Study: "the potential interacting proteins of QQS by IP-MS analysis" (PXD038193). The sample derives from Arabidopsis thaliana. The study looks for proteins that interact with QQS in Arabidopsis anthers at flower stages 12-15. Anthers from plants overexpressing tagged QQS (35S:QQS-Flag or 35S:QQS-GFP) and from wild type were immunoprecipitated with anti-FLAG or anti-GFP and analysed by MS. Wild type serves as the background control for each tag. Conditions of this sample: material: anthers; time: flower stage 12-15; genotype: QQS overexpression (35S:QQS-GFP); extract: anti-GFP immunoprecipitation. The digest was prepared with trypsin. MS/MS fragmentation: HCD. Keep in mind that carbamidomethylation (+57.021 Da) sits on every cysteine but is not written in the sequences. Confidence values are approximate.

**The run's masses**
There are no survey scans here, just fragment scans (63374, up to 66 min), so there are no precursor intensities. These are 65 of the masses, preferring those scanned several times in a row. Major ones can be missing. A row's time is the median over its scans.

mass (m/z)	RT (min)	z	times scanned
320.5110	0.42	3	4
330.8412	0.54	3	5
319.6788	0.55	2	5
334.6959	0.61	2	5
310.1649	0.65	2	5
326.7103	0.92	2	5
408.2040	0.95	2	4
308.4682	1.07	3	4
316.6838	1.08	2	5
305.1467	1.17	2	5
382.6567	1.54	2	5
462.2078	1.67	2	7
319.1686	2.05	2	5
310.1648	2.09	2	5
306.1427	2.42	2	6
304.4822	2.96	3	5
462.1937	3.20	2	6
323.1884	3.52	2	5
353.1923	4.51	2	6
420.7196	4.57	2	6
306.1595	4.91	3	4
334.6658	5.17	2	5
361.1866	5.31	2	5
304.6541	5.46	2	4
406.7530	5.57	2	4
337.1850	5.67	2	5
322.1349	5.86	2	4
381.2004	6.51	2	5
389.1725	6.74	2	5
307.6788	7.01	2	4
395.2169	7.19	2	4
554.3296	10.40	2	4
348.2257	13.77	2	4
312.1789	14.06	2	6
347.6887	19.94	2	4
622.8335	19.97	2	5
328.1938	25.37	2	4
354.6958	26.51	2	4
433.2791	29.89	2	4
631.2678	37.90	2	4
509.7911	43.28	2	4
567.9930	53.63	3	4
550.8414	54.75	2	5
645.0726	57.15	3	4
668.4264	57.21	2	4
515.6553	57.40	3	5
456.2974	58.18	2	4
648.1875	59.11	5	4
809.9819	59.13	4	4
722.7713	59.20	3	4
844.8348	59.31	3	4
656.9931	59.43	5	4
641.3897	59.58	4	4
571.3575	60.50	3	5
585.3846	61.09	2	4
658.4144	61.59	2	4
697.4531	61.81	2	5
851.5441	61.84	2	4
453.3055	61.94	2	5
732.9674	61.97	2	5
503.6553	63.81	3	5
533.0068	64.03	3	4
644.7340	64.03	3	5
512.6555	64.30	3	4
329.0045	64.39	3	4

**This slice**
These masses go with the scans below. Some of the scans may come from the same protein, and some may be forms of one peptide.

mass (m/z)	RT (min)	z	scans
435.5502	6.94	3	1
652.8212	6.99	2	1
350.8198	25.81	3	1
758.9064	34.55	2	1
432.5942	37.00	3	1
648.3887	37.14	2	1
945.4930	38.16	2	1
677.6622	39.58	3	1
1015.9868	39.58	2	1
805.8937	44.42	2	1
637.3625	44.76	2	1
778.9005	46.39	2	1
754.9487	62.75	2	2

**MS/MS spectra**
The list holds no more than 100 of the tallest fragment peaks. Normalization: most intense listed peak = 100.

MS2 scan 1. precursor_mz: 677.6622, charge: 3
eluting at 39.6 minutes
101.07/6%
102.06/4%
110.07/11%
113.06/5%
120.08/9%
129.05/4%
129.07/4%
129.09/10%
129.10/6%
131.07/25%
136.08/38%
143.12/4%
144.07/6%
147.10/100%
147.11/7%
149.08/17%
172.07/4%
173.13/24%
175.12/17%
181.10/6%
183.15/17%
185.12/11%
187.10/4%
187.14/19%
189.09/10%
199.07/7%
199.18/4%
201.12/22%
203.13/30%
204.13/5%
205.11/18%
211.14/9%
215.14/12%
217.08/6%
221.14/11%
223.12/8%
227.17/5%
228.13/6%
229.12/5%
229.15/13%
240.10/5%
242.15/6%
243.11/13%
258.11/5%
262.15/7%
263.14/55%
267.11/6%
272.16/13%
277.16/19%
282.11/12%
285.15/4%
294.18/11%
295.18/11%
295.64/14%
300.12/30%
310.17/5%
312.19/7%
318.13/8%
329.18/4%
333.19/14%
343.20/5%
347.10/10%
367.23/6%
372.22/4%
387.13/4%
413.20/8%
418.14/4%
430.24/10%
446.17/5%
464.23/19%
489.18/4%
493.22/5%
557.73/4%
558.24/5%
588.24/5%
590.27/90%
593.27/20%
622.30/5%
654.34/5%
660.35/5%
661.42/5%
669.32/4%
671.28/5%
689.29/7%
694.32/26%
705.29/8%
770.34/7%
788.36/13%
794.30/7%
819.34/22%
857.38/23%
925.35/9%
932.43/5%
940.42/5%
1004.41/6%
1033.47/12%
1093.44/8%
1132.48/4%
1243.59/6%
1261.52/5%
Possible identities:
1) SLAACADVPITINDPGCTR | 99%
From: 3-phosphoshikimate 1-carboxyvinyltransferase, chloroplastic (At2g45300, P05466)
Annotation: a2 at 173.13, y1 at 175.12, b2 at 201.12, b3 at 272.16, internal PIT-H2O at 294.18, y5²⁺ at 295.64, internal PIT at 312.19, internal TIN at 329.18, b4 at 343.20, internal CAD at 347.10, internal ACAD at 418.14, internal CADV at 446.17, y4 at 493.22, y5 at 590.27, y11²⁺ at 622.30, internal PITIND at 654.34, b7-H2O at 671.28, b7 at 689.29, y6 at 705.29, b8-H2O at 770.34, b8 at 788.36, y7 at 819.34, y8 at 932.43, y9 at 1033.47

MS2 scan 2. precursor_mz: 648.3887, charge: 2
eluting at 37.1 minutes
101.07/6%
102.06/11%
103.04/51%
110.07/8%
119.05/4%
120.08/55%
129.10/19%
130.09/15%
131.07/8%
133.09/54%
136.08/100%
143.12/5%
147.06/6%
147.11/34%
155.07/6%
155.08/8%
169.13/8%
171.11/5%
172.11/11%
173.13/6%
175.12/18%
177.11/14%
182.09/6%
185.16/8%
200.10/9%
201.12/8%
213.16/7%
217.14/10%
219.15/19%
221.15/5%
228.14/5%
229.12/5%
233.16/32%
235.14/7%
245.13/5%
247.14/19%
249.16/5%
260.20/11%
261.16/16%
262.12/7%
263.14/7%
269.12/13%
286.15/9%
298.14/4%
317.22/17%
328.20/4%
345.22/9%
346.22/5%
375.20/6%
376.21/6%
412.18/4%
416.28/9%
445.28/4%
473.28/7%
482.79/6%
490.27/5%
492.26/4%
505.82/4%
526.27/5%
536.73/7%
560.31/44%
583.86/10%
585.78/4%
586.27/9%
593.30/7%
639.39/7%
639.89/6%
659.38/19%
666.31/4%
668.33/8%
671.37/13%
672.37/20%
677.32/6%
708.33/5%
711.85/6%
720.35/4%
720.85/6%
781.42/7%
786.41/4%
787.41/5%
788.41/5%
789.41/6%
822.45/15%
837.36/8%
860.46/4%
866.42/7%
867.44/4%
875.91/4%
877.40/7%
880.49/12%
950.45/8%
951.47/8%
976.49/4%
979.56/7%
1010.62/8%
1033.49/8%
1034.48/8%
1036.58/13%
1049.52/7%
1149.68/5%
Possible identities:
1) ERPIGDLVVGLK | 99%
From: 3-phosphoshikimate 1-carboxyvinyltransferase, chloroplastic (At2g45300, P05466)
Annotation: a1 at 102.06, y1-H2O at 129.10, y1-NH3 at 130.09, y1 at 147.11, y2 at 260.20, b2-NH3 at 269.12, b2 at 286.15, y3 at 317.22, y4 at 416.28, y10²⁺ at 505.82, y11²⁺ at 583.86, p-H2O²⁺ at 639.39, p-NH3²⁺ at 639.89, b6 at 668.33, b7 at 781.42, b8 at 880.49, b9 at 979.56, y10 at 1010.62, b10 at 1036.58, b11 at 1149.68

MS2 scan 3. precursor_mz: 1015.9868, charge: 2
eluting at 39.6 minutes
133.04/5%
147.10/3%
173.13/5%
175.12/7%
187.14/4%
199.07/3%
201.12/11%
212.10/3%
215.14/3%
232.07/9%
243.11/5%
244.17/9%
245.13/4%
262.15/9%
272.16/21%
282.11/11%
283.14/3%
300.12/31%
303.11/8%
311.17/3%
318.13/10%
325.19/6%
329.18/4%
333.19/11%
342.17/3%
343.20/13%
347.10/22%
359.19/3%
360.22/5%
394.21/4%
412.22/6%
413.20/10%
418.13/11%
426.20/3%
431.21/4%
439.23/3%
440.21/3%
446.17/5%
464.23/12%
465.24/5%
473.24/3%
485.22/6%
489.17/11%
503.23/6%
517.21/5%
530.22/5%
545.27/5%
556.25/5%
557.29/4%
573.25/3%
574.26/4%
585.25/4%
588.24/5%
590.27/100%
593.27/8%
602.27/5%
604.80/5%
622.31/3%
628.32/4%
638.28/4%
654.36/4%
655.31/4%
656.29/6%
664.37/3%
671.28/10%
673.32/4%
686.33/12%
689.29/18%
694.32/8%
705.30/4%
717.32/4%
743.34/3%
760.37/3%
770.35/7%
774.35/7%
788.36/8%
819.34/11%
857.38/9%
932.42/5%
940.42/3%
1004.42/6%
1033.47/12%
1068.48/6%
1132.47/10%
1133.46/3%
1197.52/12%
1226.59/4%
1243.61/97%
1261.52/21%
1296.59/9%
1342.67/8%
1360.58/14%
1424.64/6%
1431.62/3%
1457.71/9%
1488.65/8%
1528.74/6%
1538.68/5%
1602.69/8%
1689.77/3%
Same neutral mass as scan 1, at another charge and at about the same time. Recurring here: scan 1's b8, y1, y5, y6, y7, y8, y9 and y11²⁺.
Possible identities:
1) SLAACADVPITINDPGCTR | 99%
From: 3-phosphoshikimate 1-carboxyvinyltransferase, chloroplastic (At2g45300, P05466)
Annotation: imm. C(cam) at 133.04, a2 at 173.13, y1 at 175.12, internal IT-CO at 187.14, b2 at 201.12, internal IT at 215.14, internal AC at 232.07, a3 at 244.17, b3 at 272.16, internal AAC at 303.11, internal TIN-H2O at 311.17, b4-H2O at 325.19, internal TIN at 329.18, b4 at 343.20, internal CAD at 347.10, internal CADV at 446.17, b5-H2O at 485.22, b5 at 503.23, b6-H2O at 556.25, y5-NH3 at 573.25, b6 at 574.26, y5 at 590.27, y11²⁺ at 622.31, b7-H2O at 671.28, b7 at 689.29, y6 at 705.30, a8 at 760.37, b8-H2O at 770.35, b8 at 788.36, y7 at 819.34, y8 at 932.42, y9 at 1033.47, y11-NH3 at 1226.59, y11 at 1243.61, y12 at 1342.67, y13 at 1457.71, y14 at 1528.74

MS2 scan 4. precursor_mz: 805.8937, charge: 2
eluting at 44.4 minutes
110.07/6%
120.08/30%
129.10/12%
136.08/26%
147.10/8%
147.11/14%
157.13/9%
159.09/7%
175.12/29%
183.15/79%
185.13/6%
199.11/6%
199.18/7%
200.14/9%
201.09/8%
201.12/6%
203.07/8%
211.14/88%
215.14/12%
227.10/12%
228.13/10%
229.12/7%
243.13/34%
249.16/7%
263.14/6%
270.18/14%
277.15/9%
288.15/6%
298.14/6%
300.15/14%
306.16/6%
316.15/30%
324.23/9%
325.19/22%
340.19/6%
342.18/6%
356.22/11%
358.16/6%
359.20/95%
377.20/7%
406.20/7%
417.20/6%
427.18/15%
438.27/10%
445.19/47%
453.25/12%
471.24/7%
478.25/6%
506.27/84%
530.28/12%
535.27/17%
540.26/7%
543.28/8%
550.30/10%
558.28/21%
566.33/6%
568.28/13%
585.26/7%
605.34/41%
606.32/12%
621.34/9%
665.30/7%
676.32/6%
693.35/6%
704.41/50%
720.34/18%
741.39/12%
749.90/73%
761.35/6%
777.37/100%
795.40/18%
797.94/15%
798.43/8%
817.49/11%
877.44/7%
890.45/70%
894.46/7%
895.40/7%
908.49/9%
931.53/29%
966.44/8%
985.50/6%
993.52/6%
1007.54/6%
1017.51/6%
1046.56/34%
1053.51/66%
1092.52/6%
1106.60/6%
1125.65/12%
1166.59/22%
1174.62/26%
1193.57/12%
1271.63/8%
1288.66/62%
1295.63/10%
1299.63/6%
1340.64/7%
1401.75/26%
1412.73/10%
Possible identities:
1) SDIELYLGNAGTAMR | 99%
From: 3-phosphoshikimate 1-carboxyvinyltransferase, chloroplastic (At2g45300, P05466)
Annotation: imm. Y at 136.08, y1 at 175.12, b2 at 203.07, a3 at 288.15, b3-H2O at 298.14, y2 at 306.16, b3 at 316.15, internal DIE at 358.16, y3 at 377.20, internal ELY at 406.20, a4 at 417.20, b4-H2O at 427.18, b4 at 445.19, y4 at 478.25, a5 at 530.28, y5 at 535.27, b5-H2O at 540.26, b5 at 558.28, y7 at 720.34, y8 at 777.37, y9 at 890.45, y10 at 1053.51, y11 at 1166.59, y12 at 1295.63

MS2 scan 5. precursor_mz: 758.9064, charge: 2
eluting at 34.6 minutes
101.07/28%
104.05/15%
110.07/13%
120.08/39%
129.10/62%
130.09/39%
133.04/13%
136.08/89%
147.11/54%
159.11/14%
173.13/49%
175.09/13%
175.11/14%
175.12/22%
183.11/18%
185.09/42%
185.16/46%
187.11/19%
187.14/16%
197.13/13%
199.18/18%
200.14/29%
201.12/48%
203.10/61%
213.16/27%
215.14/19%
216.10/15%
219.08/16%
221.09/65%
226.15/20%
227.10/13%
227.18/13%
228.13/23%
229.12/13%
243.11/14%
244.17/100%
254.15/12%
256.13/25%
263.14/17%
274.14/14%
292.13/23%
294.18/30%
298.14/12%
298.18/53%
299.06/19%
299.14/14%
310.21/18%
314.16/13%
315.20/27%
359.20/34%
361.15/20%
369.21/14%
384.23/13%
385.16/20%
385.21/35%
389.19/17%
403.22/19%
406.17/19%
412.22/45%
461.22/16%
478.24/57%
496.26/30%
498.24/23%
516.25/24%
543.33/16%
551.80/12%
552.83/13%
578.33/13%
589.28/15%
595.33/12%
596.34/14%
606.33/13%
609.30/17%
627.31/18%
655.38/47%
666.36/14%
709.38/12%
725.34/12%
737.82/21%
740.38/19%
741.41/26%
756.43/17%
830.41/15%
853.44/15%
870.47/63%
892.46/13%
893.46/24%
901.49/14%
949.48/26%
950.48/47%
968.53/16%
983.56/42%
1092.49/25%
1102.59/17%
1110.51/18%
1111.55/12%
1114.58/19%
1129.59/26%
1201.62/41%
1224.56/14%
Possible identities:
1) TTISMINTPSNIPK | 99%
From: UDP-glycosyltransferase 92A1 (UGT92A1, Q9LXV0)
Annotation: imm. M at 104.05, y1-H2O at 129.10, y1-NH3 at 130.09, y1 at 147.11, a2 at 175.11, b2-H2O at 185.09, b2 at 203.10, y2-H2O at 226.15, y2 at 244.17, b3-H2O at 298.18, internal PSN at 299.14, b4-H2O at 385.21, b4 at 403.22, internal PSNI at 412.22, b5-H2O at 516.25, y6 at 655.38, y7 at 756.43, y8-NH3 at 853.44, y8 at 870.47, y9 at 983.56, y10 at 1114.58, y11 at 1201.62

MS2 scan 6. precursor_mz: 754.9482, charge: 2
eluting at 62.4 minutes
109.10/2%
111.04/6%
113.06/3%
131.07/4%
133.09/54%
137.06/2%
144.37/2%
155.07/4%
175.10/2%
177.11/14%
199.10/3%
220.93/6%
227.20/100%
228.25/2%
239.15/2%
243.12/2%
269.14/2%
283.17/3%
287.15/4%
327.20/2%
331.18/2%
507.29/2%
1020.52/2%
Possible identities: unidentified

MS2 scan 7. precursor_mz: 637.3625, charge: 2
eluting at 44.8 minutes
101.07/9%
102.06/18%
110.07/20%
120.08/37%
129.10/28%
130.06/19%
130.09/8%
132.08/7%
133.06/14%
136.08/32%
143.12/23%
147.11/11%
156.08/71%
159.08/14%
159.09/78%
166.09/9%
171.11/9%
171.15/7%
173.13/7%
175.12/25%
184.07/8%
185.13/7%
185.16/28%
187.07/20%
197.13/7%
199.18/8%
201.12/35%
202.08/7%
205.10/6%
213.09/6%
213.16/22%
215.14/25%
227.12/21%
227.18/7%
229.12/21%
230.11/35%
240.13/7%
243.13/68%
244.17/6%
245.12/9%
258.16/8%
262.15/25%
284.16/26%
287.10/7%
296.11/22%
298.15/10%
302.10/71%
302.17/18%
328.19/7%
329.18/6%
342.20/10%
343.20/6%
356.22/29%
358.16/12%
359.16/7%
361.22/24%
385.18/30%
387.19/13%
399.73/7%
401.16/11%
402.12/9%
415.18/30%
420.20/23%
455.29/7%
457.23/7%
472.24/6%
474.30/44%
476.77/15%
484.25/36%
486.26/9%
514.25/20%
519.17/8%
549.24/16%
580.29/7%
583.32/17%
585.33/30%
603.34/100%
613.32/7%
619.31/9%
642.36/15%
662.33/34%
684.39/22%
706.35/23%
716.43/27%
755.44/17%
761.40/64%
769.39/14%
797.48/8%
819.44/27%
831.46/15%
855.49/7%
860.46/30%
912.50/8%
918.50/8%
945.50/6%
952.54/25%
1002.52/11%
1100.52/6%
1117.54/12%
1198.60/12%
Possible identities:
1) IELVISSPLM[Oxidation]R | 90%
From: Phosphoglycerate mutase-like protein 1 (At5g64460, Q9FGF0)
Annotation: imm. E at 102.06, y1 at 175.12, a2 at 215.14, b2 at 243.13, b3 at 356.22, b4 at 455.29, y6-CH4SO at 642.36, y6 at 706.35, y7-CH4SO at 755.44, y7 at 819.44, y8 at 918.50
Probably co-isolated: DADLVVLEGMGR (2+, m/z 637.82): b2 at 187.07, b3 at 302.10, b4 at 415.18, y4 at 420.20, b5 at 514.25, y5 at 549.24, y6 at 662.33, y7 at 761.40, y8 at 860.46, b11 at 1100.52

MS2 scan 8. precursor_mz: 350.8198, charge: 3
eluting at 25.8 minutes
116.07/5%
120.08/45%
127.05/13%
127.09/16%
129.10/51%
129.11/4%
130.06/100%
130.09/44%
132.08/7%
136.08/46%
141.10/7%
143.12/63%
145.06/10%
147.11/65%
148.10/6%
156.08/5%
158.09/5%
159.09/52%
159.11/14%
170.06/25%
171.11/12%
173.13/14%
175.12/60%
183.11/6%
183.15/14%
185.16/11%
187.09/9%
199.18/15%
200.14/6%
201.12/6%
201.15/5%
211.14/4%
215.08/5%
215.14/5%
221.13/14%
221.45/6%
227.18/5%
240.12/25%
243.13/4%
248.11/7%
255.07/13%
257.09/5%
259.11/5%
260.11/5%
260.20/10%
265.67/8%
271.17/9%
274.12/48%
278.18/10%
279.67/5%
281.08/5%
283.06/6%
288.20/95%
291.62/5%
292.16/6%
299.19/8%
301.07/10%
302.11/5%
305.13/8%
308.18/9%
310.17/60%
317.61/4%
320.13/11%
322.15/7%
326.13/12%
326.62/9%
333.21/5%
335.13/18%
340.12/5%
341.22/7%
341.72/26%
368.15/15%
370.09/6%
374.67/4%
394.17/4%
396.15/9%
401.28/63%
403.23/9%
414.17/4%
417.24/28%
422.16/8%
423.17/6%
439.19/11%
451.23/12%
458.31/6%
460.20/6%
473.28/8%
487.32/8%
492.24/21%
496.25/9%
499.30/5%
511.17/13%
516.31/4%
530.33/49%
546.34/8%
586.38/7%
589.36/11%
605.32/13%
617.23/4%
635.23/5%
Possible identities: unidentified

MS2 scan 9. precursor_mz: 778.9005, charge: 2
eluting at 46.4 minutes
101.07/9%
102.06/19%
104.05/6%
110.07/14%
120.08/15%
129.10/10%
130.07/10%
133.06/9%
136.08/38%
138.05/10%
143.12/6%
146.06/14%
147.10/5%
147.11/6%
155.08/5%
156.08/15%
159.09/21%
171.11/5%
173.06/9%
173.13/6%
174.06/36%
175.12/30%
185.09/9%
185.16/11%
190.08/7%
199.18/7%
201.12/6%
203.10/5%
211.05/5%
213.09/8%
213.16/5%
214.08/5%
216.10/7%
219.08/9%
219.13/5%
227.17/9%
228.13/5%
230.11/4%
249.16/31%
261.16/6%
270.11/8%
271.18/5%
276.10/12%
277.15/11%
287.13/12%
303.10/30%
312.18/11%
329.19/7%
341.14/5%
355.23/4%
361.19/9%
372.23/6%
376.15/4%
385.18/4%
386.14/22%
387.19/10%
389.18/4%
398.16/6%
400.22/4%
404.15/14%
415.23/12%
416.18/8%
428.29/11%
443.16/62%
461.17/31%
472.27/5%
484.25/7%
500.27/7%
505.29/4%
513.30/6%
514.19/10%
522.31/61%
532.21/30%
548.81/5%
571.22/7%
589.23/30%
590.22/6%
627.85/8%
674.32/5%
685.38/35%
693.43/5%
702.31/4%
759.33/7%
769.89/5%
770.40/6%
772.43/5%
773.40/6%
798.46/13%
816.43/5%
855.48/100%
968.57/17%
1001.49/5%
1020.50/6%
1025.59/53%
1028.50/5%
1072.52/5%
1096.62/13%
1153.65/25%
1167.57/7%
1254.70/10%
Possible identities:
1) [Acetyl]-METGAGIGLYPLHR | 99%
From: Phosphoglycerate mutase-like protein 1 (At5g64460, Q9FGF0)
Annotation: imm. E at 102.06, imm. M at 104.05, imm. H at 110.07, imm. Y at 136.08, internal GI-CO at 143.12, a1 at 146.06, internal GI at 171.11, b1 at 174.06, y1 at 175.12, internal GIG at 228.13, internal TGA at 230.11, internal LY-CO at 249.16, internal LY at 277.15, internal TGAG at 287.13, b2 at 303.10, y2 at 312.18, a3 at 376.15, b3-H2O at 386.14, b3 at 404.15, b4-H2O at 443.16, b4 at 461.17, y4-NH3 at 505.29, y9²⁺ at 513.30, b5-H2O at 514.19, y4 at 522.31, b5 at 532.21, y10²⁺ at 548.81, b6-H2O at 571.22, b6 at 589.23, y12²⁺ at 627.85, a7 at 674.32, y5 at 685.38, b7 at 702.31, b8 at 759.33, p-H2O²⁺ at 769.89, y6 at 798.46, y7 at 855.48, y8 at 968.57, y9 at 1025.59, y10 at 1096.62, y11 at 1153.65, y12 at 1254.70

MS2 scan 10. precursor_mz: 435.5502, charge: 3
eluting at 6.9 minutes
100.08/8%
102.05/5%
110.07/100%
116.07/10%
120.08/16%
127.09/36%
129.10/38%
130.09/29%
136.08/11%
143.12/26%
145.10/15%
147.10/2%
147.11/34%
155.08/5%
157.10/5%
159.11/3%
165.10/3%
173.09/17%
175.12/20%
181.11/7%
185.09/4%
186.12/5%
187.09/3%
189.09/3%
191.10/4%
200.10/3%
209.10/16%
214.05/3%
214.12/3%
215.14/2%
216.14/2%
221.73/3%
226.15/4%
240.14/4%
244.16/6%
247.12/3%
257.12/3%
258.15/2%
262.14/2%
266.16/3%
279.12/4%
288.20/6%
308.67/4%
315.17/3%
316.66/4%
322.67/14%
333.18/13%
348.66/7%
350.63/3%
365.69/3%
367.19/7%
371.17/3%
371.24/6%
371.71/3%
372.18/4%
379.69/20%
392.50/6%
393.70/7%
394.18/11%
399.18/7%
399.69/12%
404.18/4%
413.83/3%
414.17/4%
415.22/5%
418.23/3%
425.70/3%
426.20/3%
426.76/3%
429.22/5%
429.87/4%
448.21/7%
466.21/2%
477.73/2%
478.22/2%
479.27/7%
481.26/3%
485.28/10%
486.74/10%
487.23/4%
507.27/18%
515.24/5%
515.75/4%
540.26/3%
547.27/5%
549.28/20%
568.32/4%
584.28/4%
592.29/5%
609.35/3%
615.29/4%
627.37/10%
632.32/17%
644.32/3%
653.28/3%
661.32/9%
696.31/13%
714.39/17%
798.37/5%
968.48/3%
Possible identities:
1) HAQGIHNVDGEK | 99%
From: Phosphoglycerate mutase-like protein 1 (At5g64460, Q9FGF0)
Annotation: imm. E at 102.05, imm. H at 110.07, y1-H2O at 129.10, y1-NH3 at 130.09, y1 at 147.11, a2 at 181.11, internal NV-CO at 186.12, internal AQ at 200.10, b2 at 209.10, internal NV at 214.12, internal AQG at 257.12, y2-H2O at 258.15, y3-H2O at 315.17, b6²⁺ at 322.67, y3 at 333.18, b7-NH3²⁺ at 371.17, b7²⁺ at 379.69, b4 at 394.18, y7²⁺ at 399.69, b8²⁺ at 429.22, p-NH3³⁺ at 429.87, y4 at 448.21, internal HNVD at 466.21, b9-H2O²⁺ at 477.73, b9-NH3²⁺ at 478.22, a5 at 479.27, b9²⁺ at 486.74, b5 at 507.27, y10-NH3²⁺ at 540.26, y5 at 547.27, y11²⁺ at 584.28, y6 at 661.32, y7 at 798.37, y9 at 968.48

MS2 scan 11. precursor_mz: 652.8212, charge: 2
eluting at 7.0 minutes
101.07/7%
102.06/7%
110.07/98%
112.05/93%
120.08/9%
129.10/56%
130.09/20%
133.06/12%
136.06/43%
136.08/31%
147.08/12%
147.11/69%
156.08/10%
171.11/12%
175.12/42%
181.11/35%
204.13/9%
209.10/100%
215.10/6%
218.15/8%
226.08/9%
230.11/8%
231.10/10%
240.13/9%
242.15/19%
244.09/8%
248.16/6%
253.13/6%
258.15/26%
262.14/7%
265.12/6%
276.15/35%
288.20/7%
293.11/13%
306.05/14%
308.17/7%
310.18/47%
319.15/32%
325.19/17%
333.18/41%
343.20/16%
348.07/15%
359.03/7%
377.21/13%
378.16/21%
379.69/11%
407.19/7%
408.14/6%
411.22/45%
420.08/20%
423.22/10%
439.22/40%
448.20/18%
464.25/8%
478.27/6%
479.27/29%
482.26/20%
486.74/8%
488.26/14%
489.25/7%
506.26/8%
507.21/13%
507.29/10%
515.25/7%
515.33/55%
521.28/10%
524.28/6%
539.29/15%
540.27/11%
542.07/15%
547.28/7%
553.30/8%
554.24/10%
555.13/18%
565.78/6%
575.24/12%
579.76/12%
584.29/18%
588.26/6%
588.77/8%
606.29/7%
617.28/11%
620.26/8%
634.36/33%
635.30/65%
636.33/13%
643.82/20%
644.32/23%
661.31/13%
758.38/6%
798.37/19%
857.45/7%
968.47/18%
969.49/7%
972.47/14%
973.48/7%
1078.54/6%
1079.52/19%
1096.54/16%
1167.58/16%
The same neutral mass as scan 10, in a different charge state and at about the same time. Shared peaks include that scan's y1, y3, y4, y5, y6, y7, y9 and y11²⁺.
Possible identities:
1) HAQGIHNVDGEK | 99%
From: Phosphoglycerate mutase-like protein 1 (At5g64460, Q9FGF0)
Annotation: imm. Q at 101.07, imm. E at 102.06, imm. H at 110.07, y1-H2O at 129.10, y1-NH3 at 130.09, y1 at 147.11, a2 at 181.11, b2 at 209.10, y2-H2O at 258.15, y2 at 276.15, internal GIH at 308.17, b3-H2O at 319.15, y3 at 333.18, b7²⁺ at 379.69, y4 at 448.20, b9²⁺ at 486.74, b5-H2O at 489.25, b10²⁺ at 515.25, y10-NH3²⁺ at 540.27, y5 at 547.28, b11²⁺ at 579.76, y11²⁺ at 584.29, p-H2O²⁺ at 643.82, b6 at 644.32, y6 at 661.31, b7 at 758.38, y7 at 798.37, b8 at 857.45, y9 at 968.47, b9 at 972.47, y10-H2O at 1078.54, y10-NH3 at 1079.52, y10 at 1096.54, y11 at 1167.58

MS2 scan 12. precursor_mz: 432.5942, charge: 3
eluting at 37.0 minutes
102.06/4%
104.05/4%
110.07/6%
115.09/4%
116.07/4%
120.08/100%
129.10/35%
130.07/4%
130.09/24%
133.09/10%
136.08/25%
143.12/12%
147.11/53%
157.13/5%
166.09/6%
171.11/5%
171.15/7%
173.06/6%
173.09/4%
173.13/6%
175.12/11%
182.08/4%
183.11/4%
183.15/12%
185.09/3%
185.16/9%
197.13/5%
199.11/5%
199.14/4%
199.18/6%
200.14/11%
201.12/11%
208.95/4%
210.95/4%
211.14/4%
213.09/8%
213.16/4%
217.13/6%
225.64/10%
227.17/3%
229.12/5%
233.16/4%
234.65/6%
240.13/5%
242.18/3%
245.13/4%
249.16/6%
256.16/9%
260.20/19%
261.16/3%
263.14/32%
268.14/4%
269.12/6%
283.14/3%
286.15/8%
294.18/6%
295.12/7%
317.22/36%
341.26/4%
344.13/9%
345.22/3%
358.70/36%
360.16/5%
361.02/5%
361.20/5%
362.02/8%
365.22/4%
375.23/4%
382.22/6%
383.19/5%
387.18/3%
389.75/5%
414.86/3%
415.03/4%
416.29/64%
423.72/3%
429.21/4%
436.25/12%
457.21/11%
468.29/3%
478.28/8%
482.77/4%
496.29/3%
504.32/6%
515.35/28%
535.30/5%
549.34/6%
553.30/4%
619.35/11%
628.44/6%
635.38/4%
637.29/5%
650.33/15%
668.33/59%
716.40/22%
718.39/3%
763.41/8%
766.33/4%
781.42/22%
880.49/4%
Same neutral mass as scan 2, at another charge and at about the same time. Recurring here: scan 2's b2, b6, b7, b8, y1, y2, y3 and y4.
Possible identities:
1) ERPIGDLVVGLK | 99%
From: 3-phosphoshikimate 1-carboxyvinyltransferase, chloroplastic (At2g45300, P05466)
Annotation: a1 at 102.06, y1-H2O at 129.10, y1-NH3 at 130.09, y1 at 147.11, b4-NH3²⁺ at 240.13, y2-H2O at 242.18, internal VVG at 256.16, y2 at 260.20, b2-NH3 at 269.12, b2 at 286.15, y3 at 317.22, internal PIGD at 383.19, y4 at 416.29, a4 at 468.29, b4-H2O at 478.28, b4 at 496.29, y5 at 515.35, b5-H2O at 535.30, b5 at 553.30, y6 at 628.44, b6-H2O at 650.33, b6 at 668.33, b7-H2O at 763.41, b7 at 781.42, b8 at 880.49

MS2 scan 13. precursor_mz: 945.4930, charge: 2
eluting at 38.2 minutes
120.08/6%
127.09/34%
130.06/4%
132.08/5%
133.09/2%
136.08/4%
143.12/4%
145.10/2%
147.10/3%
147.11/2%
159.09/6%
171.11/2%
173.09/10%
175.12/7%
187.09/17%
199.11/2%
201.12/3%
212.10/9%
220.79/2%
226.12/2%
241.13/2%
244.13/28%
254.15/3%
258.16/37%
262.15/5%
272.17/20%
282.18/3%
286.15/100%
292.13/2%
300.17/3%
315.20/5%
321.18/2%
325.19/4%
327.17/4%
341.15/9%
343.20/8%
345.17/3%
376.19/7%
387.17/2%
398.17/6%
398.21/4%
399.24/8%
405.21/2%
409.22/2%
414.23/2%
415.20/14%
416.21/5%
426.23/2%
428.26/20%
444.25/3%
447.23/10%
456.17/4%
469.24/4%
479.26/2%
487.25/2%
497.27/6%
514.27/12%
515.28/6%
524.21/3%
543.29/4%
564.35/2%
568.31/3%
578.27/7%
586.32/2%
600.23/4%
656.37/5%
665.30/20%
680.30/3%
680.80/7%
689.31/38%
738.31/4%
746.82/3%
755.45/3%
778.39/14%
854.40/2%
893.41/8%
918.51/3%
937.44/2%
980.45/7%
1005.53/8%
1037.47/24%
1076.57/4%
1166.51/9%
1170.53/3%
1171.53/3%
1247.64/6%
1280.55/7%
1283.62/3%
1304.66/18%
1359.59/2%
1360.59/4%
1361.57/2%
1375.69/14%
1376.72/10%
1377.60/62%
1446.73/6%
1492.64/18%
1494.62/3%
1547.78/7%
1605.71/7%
Possible identities:
1) TAAVTAAGGNASYVLDGVPR | 99%
From: 3-phosphoshikimate 1-carboxyvinyltransferase, chloroplastic (At2g45300, P05466)
Annotation: imm. Y at 136.08, a2 at 145.10, b2 at 173.09, y1 at 175.12, b3-H2O at 226.12, b3 at 244.13, internal GVP at 254.15, y2 at 272.17, a4 at 315.20, b4-H2O at 325.19, b4 at 343.20, b5-H2O at 426.23, y4 at 428.26, b5 at 444.25, b6-H2O at 497.27, b6 at 515.28, y5 at 543.29, b7-H2O at 568.31, b7 at 586.32, y6 at 656.37, y9 at 1005.53, y10 at 1076.57, y12 at 1247.64, y13 at 1304.66, y14 at 1375.69, y15 at 1446.73, y16 at 1547.78

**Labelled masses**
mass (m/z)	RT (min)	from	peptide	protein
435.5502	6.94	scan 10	HAQGIHNVDGEK	At5g64460
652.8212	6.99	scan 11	HAQGIHNVDGEK	At5g64460
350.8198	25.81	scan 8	unknown	-
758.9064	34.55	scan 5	TTISMINTPSNIPK	UGT92A1
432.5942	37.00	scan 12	ERPIGDLVVGLK	At2g45300
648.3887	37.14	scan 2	ERPIGDLVVGLK	At2g45300
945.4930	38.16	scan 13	TAAVTAAGGNASYVLDGVPR	At2g45300
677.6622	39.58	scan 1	SLAACADVPITINDPGCTR	At2g45300
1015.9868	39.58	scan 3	SLAACADVPITINDPGCTR	At2g45300
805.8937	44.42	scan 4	SDIELYLGNAGTAMR	At2g45300
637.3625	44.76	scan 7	IELVISSPLM[Oxidation]R	At5g64460
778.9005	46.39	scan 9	[Acetyl]-METGAGIGLYPLHR	At5g64460
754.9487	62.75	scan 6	unknown	-

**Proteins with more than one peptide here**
- Scans 1, 2, 3, 4, 12 and 13: 4 peptides of 3-phosphoshikimate 1-carboxyvinyltransferase, chloroplastic (At2g45300, P05466). These scans cover residues 167-181, 184-203, 206-217 and 486-504 of its 520 residues.
- Scans 7, 9, 10 and 11: 3 peptides of Phosphoglycerate mutase-like protein 1 (At5g64460, Q9FGF0). These scans cover residues 1-14, 23-34 and 73-83 of its 282 residues.